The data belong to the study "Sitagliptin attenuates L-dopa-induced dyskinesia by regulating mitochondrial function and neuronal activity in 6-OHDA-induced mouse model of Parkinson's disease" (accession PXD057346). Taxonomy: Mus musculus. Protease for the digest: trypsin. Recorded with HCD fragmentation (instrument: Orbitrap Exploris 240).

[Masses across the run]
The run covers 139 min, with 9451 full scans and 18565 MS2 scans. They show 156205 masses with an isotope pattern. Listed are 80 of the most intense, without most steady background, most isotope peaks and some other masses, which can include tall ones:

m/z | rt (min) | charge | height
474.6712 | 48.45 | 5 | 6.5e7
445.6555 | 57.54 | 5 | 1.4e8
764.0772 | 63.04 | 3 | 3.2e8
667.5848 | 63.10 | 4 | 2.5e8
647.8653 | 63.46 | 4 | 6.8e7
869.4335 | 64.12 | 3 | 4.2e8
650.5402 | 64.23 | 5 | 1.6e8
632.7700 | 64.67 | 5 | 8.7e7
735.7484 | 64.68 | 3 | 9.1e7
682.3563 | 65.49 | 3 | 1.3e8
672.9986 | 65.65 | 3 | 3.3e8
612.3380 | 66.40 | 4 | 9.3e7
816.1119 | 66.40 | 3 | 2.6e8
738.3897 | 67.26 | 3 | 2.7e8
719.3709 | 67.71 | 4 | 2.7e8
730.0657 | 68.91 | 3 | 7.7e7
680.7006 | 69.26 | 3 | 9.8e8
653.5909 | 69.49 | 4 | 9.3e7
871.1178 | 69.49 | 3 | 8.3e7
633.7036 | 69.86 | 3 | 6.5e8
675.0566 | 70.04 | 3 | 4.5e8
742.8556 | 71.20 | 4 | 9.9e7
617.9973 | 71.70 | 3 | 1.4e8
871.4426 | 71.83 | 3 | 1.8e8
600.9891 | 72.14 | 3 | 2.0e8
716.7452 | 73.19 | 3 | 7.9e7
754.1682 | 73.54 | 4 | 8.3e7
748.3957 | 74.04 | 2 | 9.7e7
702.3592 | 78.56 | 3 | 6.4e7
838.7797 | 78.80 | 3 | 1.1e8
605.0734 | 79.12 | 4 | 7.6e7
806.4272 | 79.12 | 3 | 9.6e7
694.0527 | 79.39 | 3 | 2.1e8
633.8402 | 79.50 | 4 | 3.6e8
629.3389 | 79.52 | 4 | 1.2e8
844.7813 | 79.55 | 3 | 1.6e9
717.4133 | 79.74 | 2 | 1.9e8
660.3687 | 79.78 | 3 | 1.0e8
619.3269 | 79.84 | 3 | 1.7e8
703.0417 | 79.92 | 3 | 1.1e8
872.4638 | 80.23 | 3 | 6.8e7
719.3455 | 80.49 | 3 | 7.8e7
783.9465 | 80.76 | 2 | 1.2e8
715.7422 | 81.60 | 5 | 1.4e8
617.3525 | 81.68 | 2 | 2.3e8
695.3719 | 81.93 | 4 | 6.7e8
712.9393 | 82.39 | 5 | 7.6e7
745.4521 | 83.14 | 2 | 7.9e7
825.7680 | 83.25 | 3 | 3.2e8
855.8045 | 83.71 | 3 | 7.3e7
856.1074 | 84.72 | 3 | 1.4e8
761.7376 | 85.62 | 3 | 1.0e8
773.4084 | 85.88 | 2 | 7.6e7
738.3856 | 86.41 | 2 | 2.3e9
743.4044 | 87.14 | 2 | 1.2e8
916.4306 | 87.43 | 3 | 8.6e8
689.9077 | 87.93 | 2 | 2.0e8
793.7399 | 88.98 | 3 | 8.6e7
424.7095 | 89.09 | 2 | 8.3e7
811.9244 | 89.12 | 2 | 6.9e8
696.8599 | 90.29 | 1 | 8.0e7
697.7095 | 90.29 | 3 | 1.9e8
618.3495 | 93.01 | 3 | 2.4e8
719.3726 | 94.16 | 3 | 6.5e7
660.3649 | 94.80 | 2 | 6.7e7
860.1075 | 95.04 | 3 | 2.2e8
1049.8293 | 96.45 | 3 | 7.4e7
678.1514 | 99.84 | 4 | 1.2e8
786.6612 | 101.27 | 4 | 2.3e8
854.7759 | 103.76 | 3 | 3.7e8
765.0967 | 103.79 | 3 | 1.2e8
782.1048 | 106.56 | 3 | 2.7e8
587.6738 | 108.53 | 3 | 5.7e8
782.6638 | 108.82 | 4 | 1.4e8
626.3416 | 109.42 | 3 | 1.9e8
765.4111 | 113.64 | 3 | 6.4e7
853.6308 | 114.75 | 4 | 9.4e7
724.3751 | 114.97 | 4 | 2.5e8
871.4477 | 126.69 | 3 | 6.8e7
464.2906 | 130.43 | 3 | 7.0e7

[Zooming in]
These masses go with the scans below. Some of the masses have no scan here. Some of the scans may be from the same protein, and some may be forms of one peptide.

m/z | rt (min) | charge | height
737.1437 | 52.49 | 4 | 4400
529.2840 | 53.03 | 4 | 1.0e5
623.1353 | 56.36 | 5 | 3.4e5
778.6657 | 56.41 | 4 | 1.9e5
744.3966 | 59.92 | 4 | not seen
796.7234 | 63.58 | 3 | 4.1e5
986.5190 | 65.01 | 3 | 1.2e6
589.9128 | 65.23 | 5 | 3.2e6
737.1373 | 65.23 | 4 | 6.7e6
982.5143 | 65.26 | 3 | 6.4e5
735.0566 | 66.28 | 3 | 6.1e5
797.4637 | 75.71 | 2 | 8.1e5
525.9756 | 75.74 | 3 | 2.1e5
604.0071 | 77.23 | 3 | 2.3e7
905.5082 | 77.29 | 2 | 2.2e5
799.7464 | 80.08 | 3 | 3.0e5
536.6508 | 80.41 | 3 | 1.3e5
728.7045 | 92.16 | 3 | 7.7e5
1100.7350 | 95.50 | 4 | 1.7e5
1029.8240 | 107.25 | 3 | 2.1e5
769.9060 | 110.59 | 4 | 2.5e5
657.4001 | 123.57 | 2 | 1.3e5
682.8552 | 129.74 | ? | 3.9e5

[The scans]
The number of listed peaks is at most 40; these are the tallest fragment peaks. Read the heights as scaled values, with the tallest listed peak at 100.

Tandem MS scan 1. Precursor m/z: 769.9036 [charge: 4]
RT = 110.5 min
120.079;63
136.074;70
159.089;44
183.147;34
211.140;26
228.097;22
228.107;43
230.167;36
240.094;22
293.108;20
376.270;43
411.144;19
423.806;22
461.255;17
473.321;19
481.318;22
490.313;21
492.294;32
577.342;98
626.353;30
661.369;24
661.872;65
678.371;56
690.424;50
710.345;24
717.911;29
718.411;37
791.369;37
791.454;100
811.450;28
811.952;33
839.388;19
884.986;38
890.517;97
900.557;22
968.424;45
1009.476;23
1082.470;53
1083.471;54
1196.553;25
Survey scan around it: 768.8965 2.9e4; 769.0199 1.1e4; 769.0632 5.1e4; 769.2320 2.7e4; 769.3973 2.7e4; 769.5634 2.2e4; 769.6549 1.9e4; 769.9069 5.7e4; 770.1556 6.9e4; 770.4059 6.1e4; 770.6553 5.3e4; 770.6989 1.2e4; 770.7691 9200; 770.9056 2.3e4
Sequence: (tmt)-TEYSEENLLFWLAC(cam)EDLK(tmt)K(tmt) at M+1, probability 0.99
Source protein: Regulator of G-protein signaling 17 (Rgs17, Q9QZB0)
Fragment matches: 376.27 = y1 +K(tmt), 423.81 = y3(2+) +LK(tmt), 481.32 = y4(2+) +D, 661.37 = y7(2+) +AC(cam)E, 717.91 = y8(2+) +L, 710.35 = b4, 839.39 = b5 +E, 968.42 = b6 +E, 1082.47 = b7 +N, 120.08 = immonium F, 136.07 = immonium Y, 159.09 = immonium W, 230.17 = tag ion, 661.87 = y7(2+)+i, 718.41 = y8(2+)+i, 1083.47 = b7+i

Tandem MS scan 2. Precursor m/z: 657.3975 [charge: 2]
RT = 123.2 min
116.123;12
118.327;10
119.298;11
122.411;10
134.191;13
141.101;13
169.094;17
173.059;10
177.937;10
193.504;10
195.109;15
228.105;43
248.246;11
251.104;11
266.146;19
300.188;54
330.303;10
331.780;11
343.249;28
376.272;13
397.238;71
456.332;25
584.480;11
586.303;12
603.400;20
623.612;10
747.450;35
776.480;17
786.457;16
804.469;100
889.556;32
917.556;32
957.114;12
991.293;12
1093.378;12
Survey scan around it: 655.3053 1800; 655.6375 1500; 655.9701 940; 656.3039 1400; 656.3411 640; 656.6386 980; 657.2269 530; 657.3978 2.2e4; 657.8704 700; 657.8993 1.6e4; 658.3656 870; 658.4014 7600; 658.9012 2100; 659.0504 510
Sequence: (tmt)-LLFGSGLPPAL, probability 0.99
Source protein: Proteasome assembly chaperone 2 (Psmg2, Q9EST4)
Fragment matches: 300.19 = y3 +PAL, 397.24 = y4 +P, 343.25 = b1 +(tmt)-L, 456.33 = b2 +L, 603.40 = b3 +F, 747.45 = b5 +GS, 804.47 = b6 +G, 917.56 = b7 +L, 786.46 = b6-18, 776.48 = a6, 889.56 = a7, 141.10 = int. PA-28, 169.09 = int. PA, 195.11 = int. PP, 266.15 = int. PPA

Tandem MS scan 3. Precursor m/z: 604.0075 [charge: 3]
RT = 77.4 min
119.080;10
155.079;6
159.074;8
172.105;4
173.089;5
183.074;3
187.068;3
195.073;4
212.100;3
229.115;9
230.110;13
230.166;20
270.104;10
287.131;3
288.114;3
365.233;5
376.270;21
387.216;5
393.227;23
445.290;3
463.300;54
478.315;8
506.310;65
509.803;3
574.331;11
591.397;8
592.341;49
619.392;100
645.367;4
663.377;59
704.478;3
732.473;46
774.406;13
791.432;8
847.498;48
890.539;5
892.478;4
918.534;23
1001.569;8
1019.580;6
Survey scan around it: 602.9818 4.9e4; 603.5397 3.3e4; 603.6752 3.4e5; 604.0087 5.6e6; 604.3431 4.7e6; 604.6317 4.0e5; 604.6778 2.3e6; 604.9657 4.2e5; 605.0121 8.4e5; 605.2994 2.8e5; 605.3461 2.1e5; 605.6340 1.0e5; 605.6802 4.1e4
Sequence: (tmt)-YLILN(deam)ATQAESK(tmt), probability 0.99
Source protein: 14-3-3 protein beta/alpha (Ywhab, Q9CQV8)
Fragment matches: 376.27 = y1 +K(tmt), 463.30 = y2 +S, 592.34 = y3 +E, 663.38 = y4 +A, 791.43 = y5 +Q, 892.48 = y6 +T, 393.23 = b1 +(tmt)-Y, 506.31 = b2 +L, 619.39 = b3 +I, 732.47 = b4 +L, 847.50 = b5 +N(deam), 918.53 = b6 +A, 1019.58 = b7 +T, 445.29 = y2-18, 574.33 = y3-18, 645.37 = y4-18, 774.41 = y5-17, 387.22 = y5-18(2+), 1001.57 = b7-18, 365.23 = a1, 478.32 = a2, 591.40 = a3, 704.48 = a4, 890.54 = a6, 155.08 = int. AT-18, 159.07 = int. N(deam)A-28, 173.09 = int. AT, 187.07 = int. N(deam)A, 212.10 = int. TQ-18, 229.12 = int. LN(deam), 230.11 = int. TQ, 270.10 = int. N(deam)AT-18, 288.11 = int. N(deam)AT, 230.17 = tag ion

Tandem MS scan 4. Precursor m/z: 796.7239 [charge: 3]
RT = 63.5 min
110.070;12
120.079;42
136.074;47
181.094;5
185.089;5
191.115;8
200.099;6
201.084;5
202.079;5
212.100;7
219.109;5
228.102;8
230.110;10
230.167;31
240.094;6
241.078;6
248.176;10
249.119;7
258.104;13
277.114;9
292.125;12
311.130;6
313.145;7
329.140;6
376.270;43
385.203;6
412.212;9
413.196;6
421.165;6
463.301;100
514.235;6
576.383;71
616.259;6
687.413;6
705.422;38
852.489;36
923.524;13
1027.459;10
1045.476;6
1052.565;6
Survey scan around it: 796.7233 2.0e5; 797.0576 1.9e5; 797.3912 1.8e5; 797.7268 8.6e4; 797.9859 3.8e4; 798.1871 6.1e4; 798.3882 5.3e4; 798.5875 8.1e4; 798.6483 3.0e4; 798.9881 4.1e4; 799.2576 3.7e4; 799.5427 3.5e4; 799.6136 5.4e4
Sequence: QTTVSNSQQAYQEAFEISK(tmt), probability 0.99
Source protein: 14-3-3 protein beta/alpha (Ywhab, Q9CQV8)
Fragment matches: 376.27 = y1 +K(tmt), 463.30 = y2 +S, 576.38 = y3 +I, 705.42 = y4 +E, 852.49 = y5 +F, 923.52 = y6 +A, 1052.57 = y7 +E, 230.11 = b2 +QT, 1045.48 = b10, 687.41 = y4-18, 212.10 = b2-18, 313.15 = b3-18, 412.21 = b4-18, 413.20 = b4-17, 1027.46 = b10-18, 191.12 = int. AF-28, 200.10 = int. QA, 201.08 = int. EA, 202.08 = int. SN, 219.11 = int. AF, 240.09 = int. QE-18, 249.12 = int. FE-28, 258.10 = int. QE, 277.11 = int. FE, 292.13 = int. YQ, 311.13 = int. QEA-18, 329.14 = int. QEA, 421.17 = int. YQE, 120.08 = immonium F, 136.07 = immonium Y, 230.17 = tag ion

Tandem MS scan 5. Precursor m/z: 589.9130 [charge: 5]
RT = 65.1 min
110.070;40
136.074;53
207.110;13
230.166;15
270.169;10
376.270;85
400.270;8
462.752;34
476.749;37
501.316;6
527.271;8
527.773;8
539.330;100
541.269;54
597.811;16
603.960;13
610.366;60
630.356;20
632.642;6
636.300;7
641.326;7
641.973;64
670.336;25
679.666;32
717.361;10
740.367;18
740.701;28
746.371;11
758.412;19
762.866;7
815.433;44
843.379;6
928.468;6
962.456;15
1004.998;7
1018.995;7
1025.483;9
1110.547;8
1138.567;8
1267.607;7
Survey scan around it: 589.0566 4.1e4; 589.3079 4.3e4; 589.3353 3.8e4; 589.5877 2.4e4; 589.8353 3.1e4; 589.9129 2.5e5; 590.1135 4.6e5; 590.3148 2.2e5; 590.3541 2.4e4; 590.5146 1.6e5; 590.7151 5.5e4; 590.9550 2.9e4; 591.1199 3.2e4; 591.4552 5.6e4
Sequence: (tmt)-AVTEQGHELSNEERNLLSVAYK(tmt), probability 0.99
Source protein: 14-3-3 protein beta/alpha (Ywhab, Q9CQV8)
Fragment matches: 376.27 = y1 +K(tmt), 539.33 = y2 +Y, 270.17 = y2(2+), 610.37 = y3 +A, 400.27 = b2 +(tmt)-AV, 501.32 = b3 +T, 630.36 = b4 +E, 758.41 = b5 +Q, 815.43 = b6 +G, 476.75 = b7(2+) +H, 541.27 = b8(2+) +E, 597.81 = b9(2+) +L, 641.33 = b10(2+) +S, 762.87 = b12(2+) +NE, 603.96 = b14(3+) +ER, 962.46 = b15(2+) +N, 641.97 = b15(3+), 1019.00 = b16(2+) +L, 679.67 = b16(3+), 717.36 = b17(3+) +L, 746.37 = b18(3+) +S, 1110.55 = b18-17(2+), 110.07 = immonium H, 136.07 = immonium Y, 230.17 = tag ion

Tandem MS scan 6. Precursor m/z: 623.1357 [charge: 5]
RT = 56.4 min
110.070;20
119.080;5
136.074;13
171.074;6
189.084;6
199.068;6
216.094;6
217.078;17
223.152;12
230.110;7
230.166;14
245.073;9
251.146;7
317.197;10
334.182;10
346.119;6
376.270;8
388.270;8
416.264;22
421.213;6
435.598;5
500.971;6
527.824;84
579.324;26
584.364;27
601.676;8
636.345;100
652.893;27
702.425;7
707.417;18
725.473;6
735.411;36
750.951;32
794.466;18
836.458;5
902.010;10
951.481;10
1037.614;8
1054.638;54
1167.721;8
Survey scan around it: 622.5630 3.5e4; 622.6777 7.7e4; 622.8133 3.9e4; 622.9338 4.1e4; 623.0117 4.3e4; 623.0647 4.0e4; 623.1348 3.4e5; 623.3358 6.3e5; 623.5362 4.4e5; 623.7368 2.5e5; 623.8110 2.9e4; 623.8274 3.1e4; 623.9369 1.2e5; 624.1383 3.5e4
Sequence: (tmt)-SVYGVTDETQSQSPVHIPSQPIRK(tmt), probability 0.99
Source protein: Regulator of G-protein signaling 6 (Rgs6, Q9Z2H2)
Fragment matches: 376.27 = y1 +K(tmt), 1054.64 = y7, 527.82 = y7(2+), 1167.72 = y8 +I, 584.36 = y8(2+), 652.89 = y9(2+) +H, 435.60 = y9(3+), 702.43 = y10(2+) +V, 750.95 = y11(2+) +P, 500.97 = y11(3+), 794.47 = y12(2+) +S, 902.01 = y14(2+) +SQ, 601.68 = y14(3+), 317.20 = b1 +(tmt)-S, 416.26 = b2 +V, 579.32 = b3 +Y, 636.35 = b4 +G, 735.41 = b5 +V, 836.46 = b6 +T, 951.48 = b7 +D, 725.47 = y4-17, 1037.61 = y7-17, 388.27 = a2, 707.42 = a5, 189.08 = int. TD-28, 199.07 = int. TD-18, 216.09 = int. QS, 217.08 = int. TD, 223.15 = int. HI-28, 230.11 = int. TQ, 245.07 = int. DE, 251.15 = int. HI, 334.18 = int. PVH, 346.12 = int. TDE, 421.21 = int. SPVH, 110.07 = immonium H, 136.07 = immonium Y, 230.17 = tag ion

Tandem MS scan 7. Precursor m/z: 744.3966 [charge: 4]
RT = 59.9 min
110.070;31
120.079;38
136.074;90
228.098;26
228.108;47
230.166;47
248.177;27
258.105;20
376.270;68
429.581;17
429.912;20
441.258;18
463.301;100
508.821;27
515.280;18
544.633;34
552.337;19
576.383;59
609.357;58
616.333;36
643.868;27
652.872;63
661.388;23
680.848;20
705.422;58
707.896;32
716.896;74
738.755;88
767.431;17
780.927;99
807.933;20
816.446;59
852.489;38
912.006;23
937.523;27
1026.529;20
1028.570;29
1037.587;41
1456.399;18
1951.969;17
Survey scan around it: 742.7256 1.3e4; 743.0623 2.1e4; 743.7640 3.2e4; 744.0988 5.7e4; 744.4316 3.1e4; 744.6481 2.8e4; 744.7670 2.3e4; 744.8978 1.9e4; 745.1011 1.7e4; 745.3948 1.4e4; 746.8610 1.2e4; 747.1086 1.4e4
Relative to scan 4, this peptide measures about 586.41 Da heavier. Shared peaks include scan 4's y1, y2, y3, y4 and y5.
Sequence: (tmt)-K(tmt)QTTVSNSQQAYQEAFEISK(tmt), probability 0.99
Source protein: 14-3-3 protein beta/alpha (Ywhab, Q9CQV8)
Fragment matches: 376.27 = y1 +K(tmt), 463.30 = y2 +S, 576.38 = y3 +I, 705.42 = y4 +E, 852.49 = y5 +F, 508.82 = b5(2+), 552.34 = b6(2+) +S, 609.36 = b7(2+) +N, 652.87 = b8(2+) +S, 716.90 = b9(2+) +Q, 780.93 = b10(2+) +Q, 816.45 = b11(2+) +A, 1026.53 = b14(2+) +YQE, 643.87 = b8-18(2+), 707.90 = b9-18(2+), 807.93 = b11-17(2+), 258.11 = int. QE, 120.08 = immonium F, 136.07 = immonium Y, 230.17 = tag ion

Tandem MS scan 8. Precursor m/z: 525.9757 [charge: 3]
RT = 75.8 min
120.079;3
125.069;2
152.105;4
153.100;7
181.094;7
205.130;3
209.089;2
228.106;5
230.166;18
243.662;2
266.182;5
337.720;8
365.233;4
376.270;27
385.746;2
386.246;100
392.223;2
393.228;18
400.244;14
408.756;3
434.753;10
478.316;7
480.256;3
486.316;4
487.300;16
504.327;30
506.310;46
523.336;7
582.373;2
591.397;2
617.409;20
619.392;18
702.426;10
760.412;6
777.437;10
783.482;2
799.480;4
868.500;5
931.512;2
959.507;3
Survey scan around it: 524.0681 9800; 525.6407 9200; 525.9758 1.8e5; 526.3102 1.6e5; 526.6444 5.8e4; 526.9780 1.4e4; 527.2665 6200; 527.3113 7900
Sequence: (tmt)-YLLT(-h2o)PC(cam)LQK(tmt), probability 0.90
Source protein: Proteasome assembly chaperone 2 (Psmg2, Q9EST4)
Fragment matches: 376.27 = y1 +K(tmt), 504.33 = y2 +Q, 617.41 = y3 +L, 777.44 = y4 +C(cam), 393.23 = b1 +(tmt)-Y, 506.31 = b2 +L, 619.39 = b3 +L, 702.43 = b4 +T(-h2o), 799.48 = b5 +P, 959.51 = b6 +C(cam), 486.32 = y2-18, 487.30 = y2-17, 760.41 = y4-17, 365.23 = a1, 478.32 = a2, 591.40 = a3, 931.51 = a6, 153.10 = int. T(-h2o)P-28, 181.09 = int. T(-h2o)P, 230.17 = tag ion

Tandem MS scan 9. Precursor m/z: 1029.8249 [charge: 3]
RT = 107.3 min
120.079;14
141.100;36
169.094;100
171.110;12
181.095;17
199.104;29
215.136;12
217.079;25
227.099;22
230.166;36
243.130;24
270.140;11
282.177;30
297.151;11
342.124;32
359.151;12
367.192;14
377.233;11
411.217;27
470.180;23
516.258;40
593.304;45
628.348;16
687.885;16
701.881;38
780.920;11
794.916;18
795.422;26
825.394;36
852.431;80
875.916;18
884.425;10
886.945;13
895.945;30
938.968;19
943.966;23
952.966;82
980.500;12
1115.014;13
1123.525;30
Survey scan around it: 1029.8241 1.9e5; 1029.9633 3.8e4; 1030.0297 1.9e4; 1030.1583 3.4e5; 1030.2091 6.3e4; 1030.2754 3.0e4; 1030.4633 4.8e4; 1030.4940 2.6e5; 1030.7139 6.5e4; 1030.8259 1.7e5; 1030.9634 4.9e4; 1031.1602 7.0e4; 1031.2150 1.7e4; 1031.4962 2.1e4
Sequence: (tmt)-FTDK(tmt)FTGFWDSNPEDQPTPAIES, probability 0.90
Source protein: Apolipoprotein C-III (Apoc3, E9QP56)
Fragment matches: 516.26 = y5, 377.23 = b1 +(tmt)-F, 593.30 = b3 +TD, 628.35 = b7(2+), 701.88 = b8(2+) +F, 794.92 = b9(2+) +W, 852.43 = b10(2+) +D, 895.95 = b11(2+) +S, 952.97 = b12(2+) +N, 1123.53 = b15(2+) +PED, 217.08 = y2-18, 886.95 = b11-18(2+), 943.97 = b12-18(2+), 1115.01 = b15-17(2+), 141.10 = int. PA-28, 169.09 = int. PA, 171.11 = int. PT-28, 181.10 = int. PT-18, 199.10 = int. PT, 215.14 = int. IE-28, 227.10 = int. PE, 243.13 = int. IE, 270.14 = int. TPA, 282.18 = int. PAI, 342.12 = int. PED, 367.19 = int. PTPA, 411.22 = int. PAIE, 470.18 = int. PEDQ, 120.08 = immonium F, 230.17 = tag ion, 795.42 = b9(2+)+i

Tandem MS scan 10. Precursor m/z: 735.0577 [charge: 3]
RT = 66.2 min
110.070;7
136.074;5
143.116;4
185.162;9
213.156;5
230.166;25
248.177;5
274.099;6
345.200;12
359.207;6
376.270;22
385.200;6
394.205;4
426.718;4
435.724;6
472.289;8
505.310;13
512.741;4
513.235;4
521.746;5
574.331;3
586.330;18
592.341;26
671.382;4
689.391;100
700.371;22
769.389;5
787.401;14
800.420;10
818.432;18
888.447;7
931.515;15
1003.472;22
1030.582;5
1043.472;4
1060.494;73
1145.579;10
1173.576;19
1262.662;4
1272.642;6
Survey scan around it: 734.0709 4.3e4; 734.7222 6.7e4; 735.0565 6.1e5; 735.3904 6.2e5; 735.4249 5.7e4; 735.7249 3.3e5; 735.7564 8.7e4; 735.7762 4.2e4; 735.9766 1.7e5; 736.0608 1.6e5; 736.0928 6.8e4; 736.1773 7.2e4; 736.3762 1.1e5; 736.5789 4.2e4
Sequence: (tmt)-ELNNSTN(deam)GIVIEPSEK(tmt), probability 0.99
Source protein: BTB/POZ domain-containing protein KCTD2 (Kctd2, Q8CEZ0)
Fragment matches: 376.27 = y1 +K(tmt), 505.31 = y2 +E, 592.34 = y3 +S, 689.39 = y4 +P, 345.20 = y4(2+), 818.43 = y5 +E, 931.52 = y6 +I, 1030.58 = y7 +V, 359.21 = b1 +(tmt)-E, 472.29 = b2 +L, 586.33 = b3 +N, 700.37 = b4 +N, 787.40 = b5 +S, 888.45 = b6 +T, 1003.47 = b7 +N(deam), 1060.49 = b8 +G, 1173.58 = b9 +I, 1272.64 = b10 +V, 574.33 = y3-18, 671.38 = y4-18, 800.42 = y5-18, 769.39 = b5-18, 1043.47 = b8-17, 1145.58 = a9, 185.16 = int. IV-28, 213.16 = int. IV, 274.10 = int. TN(deam)G, 385.20 = int. N(deam)GIV, 230.17 = tag ion

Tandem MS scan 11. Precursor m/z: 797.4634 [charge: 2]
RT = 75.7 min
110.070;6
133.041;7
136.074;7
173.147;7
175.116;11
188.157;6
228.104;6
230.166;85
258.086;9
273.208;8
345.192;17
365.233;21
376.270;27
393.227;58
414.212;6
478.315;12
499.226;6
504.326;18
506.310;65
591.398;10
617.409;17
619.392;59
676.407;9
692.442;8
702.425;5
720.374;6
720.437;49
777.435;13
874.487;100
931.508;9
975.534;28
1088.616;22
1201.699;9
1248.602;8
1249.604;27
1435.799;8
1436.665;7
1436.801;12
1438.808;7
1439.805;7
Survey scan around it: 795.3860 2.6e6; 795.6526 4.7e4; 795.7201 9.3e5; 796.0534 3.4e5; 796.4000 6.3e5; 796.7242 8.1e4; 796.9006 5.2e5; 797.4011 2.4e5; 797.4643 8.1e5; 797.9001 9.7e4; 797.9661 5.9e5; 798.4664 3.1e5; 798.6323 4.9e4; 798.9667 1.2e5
Compared with scan 8, the neutral mass is about 18.01 Da heavier. Shared peaks include scan 8's b1, b2, b3, y1, y2, y3 and y4. Shifted by that mass: that scan's b4 to 720.44.
Sequence: (tmt)-YLLTPC(cam)LQK(tmt), probability 0.99
Source protein: Proteasome assembly chaperone 2 (Psmg2, Q9EST4)
Fragment matches: 376.27 = y1 +K(tmt), 504.33 = y2 +Q, 617.41 = y3 +L, 777.44 = y4 +C(cam), 874.49 = y5 +P, 975.53 = y6 +T, 1088.62 = y7 +L, 1201.70 = y8 +L, 393.23 = b1 +(tmt)-Y, 506.31 = b2 +L, 619.39 = b3 +L, 720.44 = b4 +T, 702.43 = b4-18, 365.23 = a1, 478.32 = a2, 591.40 = a3, 692.44 = a4, 258.09 = int. PC(cam), 499.23 = int. PC(cam)LQ, 133.04 = immonium C(cam), 136.07 = immonium Y, 230.17 = tag ion

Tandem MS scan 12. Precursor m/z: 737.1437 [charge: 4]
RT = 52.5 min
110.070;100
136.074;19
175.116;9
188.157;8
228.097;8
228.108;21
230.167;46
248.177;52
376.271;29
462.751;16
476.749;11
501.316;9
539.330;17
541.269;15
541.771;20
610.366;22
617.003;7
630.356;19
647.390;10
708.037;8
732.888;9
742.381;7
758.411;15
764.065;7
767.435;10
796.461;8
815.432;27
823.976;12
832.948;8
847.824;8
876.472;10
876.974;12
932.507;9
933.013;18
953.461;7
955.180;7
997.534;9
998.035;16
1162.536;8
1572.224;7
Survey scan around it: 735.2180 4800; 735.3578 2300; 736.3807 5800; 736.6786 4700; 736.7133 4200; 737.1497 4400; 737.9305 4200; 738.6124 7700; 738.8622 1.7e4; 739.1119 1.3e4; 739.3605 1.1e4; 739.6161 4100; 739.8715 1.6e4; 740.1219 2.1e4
Same neutral mass as scan 5, at another charge, but 13 min earlier. The peaks in common include scan 5's b4, b5, b6, b7(2+), b8(2+), y1, y2 and y3.
Sequence: (tmt)-AVTEQGHELSNEERNLLSVAYK(tmt), probability 0.90
Source protein: 14-3-3 protein beta/alpha (Ywhab, Q9CQV8)
Fragment matches: 376.27 = y1 +K(tmt), 539.33 = y2 +Y, 610.37 = y3 +A, 796.46 = y5 +SV, 832.95 = y12(2+), 876.47 = y13(2+) +S, 933.01 = y14(2+) +L, 997.53 = y15(2+) +E, 501.32 = b3 +(tmt)-AVT, 630.36 = b4 +E, 758.41 = b5 +Q, 815.43 = b6 +G, 476.75 = b7(2+) +H, 541.27 = b8(2+) +E, 953.46 = b15-18(2+), 732.89 = precursor-17(4+), 110.07 = immonium H, 136.07 = immonium Y, 230.17 = tag ion, 876.97 = y13(2+)+i, 998.04 = y15(2+)+i

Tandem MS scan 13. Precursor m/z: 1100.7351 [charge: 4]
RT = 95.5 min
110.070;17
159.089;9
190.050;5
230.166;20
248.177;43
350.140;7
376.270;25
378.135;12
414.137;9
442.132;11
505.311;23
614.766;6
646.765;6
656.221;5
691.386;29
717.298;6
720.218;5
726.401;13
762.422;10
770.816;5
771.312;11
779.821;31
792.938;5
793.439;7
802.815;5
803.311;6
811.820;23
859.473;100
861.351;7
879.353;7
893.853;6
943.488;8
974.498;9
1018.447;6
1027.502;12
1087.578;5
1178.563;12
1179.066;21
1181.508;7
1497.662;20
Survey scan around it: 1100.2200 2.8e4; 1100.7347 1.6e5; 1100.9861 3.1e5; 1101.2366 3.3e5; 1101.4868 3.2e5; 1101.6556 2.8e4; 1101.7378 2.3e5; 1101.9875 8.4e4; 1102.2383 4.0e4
Sequence: no peptide assigned

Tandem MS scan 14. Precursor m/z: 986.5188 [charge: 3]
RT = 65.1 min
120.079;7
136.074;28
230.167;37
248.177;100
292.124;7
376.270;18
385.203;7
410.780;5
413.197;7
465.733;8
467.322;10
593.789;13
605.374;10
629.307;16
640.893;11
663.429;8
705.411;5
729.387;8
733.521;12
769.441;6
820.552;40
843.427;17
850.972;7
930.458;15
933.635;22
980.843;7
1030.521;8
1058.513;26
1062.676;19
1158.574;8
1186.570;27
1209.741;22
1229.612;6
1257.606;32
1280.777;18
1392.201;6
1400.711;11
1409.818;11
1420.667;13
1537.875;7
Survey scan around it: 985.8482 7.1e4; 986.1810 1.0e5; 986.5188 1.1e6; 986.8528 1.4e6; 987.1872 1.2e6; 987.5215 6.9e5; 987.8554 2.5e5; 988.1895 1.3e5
Sequence: (tmt)-Q(-nh3)TTVSNSQQAYQEAFEISK(tmt)K(tmt), probability 0.35 or (tmt)-QTTVSN(-nh3)SQQAYQEAFEISK(tmt)K(tmt), probability 0.35
Source protein: 14-3-3 protein beta/alpha (Ywhab, Q9CQV8), if the peptide is right
Fragment matches (best match): 376.27 = y1 +K(tmt), 733.52 = y2 +K(tmt), 820.55 = y3 +S, 410.78 = y3(2+), 933.64 = y4 +I, 467.32 = y4(2+), 1062.68 = y5 +E, 1209.74 = y6 +F, 605.37 = y6(2+), 1280.78 = y7 +A, 640.89 = y7(2+), 1409.82 = y8 +E, 705.41 = y8(2+), 1537.88 = y9 +Q, 769.44 = y9(2+), 850.97 = y10(2+) +Y, 729.39 = b5, 843.43 = b6 +N, 930.46 = b7 +S, 1058.51 = b8 +Q, 1186.57 = b9 +Q, 1257.61 = b10 +A, 1420.67 = b11 +Y, 1030.52 = a8, 1158.57 = a9, 1229.61 = a10, 980.84 = precursor-17(3+), 292.12 = int. YQ, 120.08 = immonium F, 136.07 = immonium Y, 230.17 = tag ion

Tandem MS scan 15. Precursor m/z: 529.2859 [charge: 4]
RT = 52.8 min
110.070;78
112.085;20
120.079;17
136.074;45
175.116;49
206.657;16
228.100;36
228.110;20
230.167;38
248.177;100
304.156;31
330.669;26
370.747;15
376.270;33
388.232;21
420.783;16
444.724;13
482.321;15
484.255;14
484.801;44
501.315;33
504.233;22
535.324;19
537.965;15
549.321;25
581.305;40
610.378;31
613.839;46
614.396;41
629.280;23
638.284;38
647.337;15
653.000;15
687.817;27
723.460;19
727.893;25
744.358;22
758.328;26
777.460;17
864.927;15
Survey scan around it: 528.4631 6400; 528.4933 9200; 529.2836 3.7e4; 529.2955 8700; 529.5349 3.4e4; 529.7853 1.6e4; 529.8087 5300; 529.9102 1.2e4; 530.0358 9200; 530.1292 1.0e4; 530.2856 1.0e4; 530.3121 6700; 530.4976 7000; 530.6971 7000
Sequence: (tmt)-RIQLVEEELDRAQ(deam)ER, probability 0.98
Source protein: Tropomyosin alpha-3 chain (Tpm3, P21107) (or a close relative)
Fragment matches: 175.12 = y1 +R, 304.16 = y2 +E, 504.23 = y4 +AQ(deam), 330.67 = y5(2+) +R, 444.72 = y7(2+) +LD, 638.28 = y10(2+) +EEE, 687.82 = y11(2+) +V, 744.36 = y12(2+) +L, 864.93 = y14(2+) +IQ, 370.75 = b4(2+), 484.80 = b6(2+) +VE, 549.32 = b7(2+) +E, 613.84 = b8(2+) +E, 727.89 = b10(2+) +LD, 647.34 = b14(3+), 758.33 = y6-17, 629.28 = y10-18(2+), 482.32 = b2-17, 610.38 = b3-17, 723.46 = b4-17, 112.09 = immonium R-17, 230.17 = tag ion

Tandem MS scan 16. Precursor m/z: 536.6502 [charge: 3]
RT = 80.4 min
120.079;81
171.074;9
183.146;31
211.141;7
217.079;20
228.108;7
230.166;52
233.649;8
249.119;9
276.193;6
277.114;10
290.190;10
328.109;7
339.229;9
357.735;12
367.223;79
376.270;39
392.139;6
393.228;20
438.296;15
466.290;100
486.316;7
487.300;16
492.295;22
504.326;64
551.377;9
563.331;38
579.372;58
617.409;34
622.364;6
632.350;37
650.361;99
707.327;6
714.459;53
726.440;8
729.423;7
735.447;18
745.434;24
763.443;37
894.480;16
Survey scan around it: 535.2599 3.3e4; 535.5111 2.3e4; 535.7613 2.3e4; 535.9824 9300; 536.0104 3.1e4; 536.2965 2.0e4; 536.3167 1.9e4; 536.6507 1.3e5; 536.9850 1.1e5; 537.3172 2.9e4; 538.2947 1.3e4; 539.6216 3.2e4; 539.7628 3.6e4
Sequence: (tmt)-YVASLMPLQK(tmt), probability 0.99
Source protein: Protein DENND6A (Dennd6a, Q8BH65)
Fragment matches: 376.27 = y1 +K(tmt), 504.33 = y2 +Q, 617.41 = y3 +L, 714.46 = y4 +P, 357.74 = y4(2+), 393.23 = b1 +(tmt)-Y, 492.30 = b2 +V, 563.33 = b3 +A, 650.36 = b4 +S, 763.44 = b5 +L, 894.48 = b6 +M, 486.32 = y2-18, 487.30 = y2-17, 632.35 = b4-18, 745.43 = b5-18, 622.36 = a4, 735.45 = a5, 183.15 = int. PL-28, 211.14 = int. PL, 230.17 = tag ion

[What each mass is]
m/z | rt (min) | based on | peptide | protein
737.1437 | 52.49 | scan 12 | (tmt)-AVTEQGHELSNEERNLLSVAYK(tmt) | Ywhab
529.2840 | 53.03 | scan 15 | (tmt)-RIQLVEEELDRAQ(deam)ER | Tpm3 (or a close relative)
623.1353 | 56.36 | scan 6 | (tmt)-SVYGVTDETQSQSPVHIPSQPIRK(tmt) | Rgs6
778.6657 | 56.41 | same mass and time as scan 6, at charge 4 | (tmt)-SVYGVTDETQSQSPVHIPSQPIRK(tmt) | Rgs6
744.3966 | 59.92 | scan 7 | (tmt)-K(tmt)QTTVSNSQQAYQEAFEISK(tmt) | Ywhab
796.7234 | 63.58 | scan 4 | QTTVSNSQQAYQEAFEISK(tmt) | Ywhab
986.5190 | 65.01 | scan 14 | (tmt)-Q(-nh3)TTVSNSQQAYQEAFEISK(tmt)K(tmt) (only a guess) | Ywhab, if the peptide is right
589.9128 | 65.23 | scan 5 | (tmt)-AVTEQGHELSNEERNLLSVAYK(tmt) | Ywhab
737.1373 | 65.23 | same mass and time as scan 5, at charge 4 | (tmt)-AVTEQGHELSNEERNLLSVAYK(tmt) | Ywhab
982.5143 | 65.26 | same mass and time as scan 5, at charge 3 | (tmt)-AVTEQGHELSNEERNLLSVAYK(tmt) | Ywhab
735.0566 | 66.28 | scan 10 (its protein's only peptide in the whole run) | (tmt)-ELNNSTN(deam)GIVIEPSEK(tmt) | Kctd2 (rests on one peptide)
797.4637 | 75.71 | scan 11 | (tmt)-YLLTPC(cam)LQK(tmt) | Psmg2
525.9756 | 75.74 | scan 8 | (tmt)-YLLT(-h2o)PC(cam)LQK(tmt) | Psmg2
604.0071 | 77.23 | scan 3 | (tmt)-YLILN(deam)ATQAESK(tmt) | Ywhab
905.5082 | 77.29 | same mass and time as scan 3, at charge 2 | (tmt)-YLILN(deam)ATQAESK(tmt) | Ywhab
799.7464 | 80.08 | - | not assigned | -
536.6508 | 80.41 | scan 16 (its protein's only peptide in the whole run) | (tmt)-YVASLMPLQK(tmt) | Dennd6a (rests on one peptide)
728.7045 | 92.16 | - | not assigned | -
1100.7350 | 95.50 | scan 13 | not assigned | -
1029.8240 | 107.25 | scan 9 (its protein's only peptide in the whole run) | (tmt)-FTDK(tmt)FTGFWDSNPEDQPTPAIES | Apoc3 (rests on one peptide)
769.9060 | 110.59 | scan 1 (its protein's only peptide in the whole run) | (tmt)-TEYSEENLLFWLAC(cam)EDLK(tmt)K(tmt) at M+1 | Rgs17 (rests on one peptide)
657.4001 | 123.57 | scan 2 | (tmt)-LLFGSGLPPAL | Psmg2
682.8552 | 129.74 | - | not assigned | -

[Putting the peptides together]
- Scans 2, 8 and 11: 2 peptides of Proteasome assembly chaperone 2 (Psmg2, Q9EST4). These scans cover residues 141-149 and 253-263 of its 264 residues.
- Scans 3, 4, 5, 7 and 12: 4 peptides of 14-3-3 protein beta/alpha (Ywhab, Q9CQV8). These scans cover residues 30-51, 106-117 and 140-159 of its 246 residues. Scan 14 may belong here too.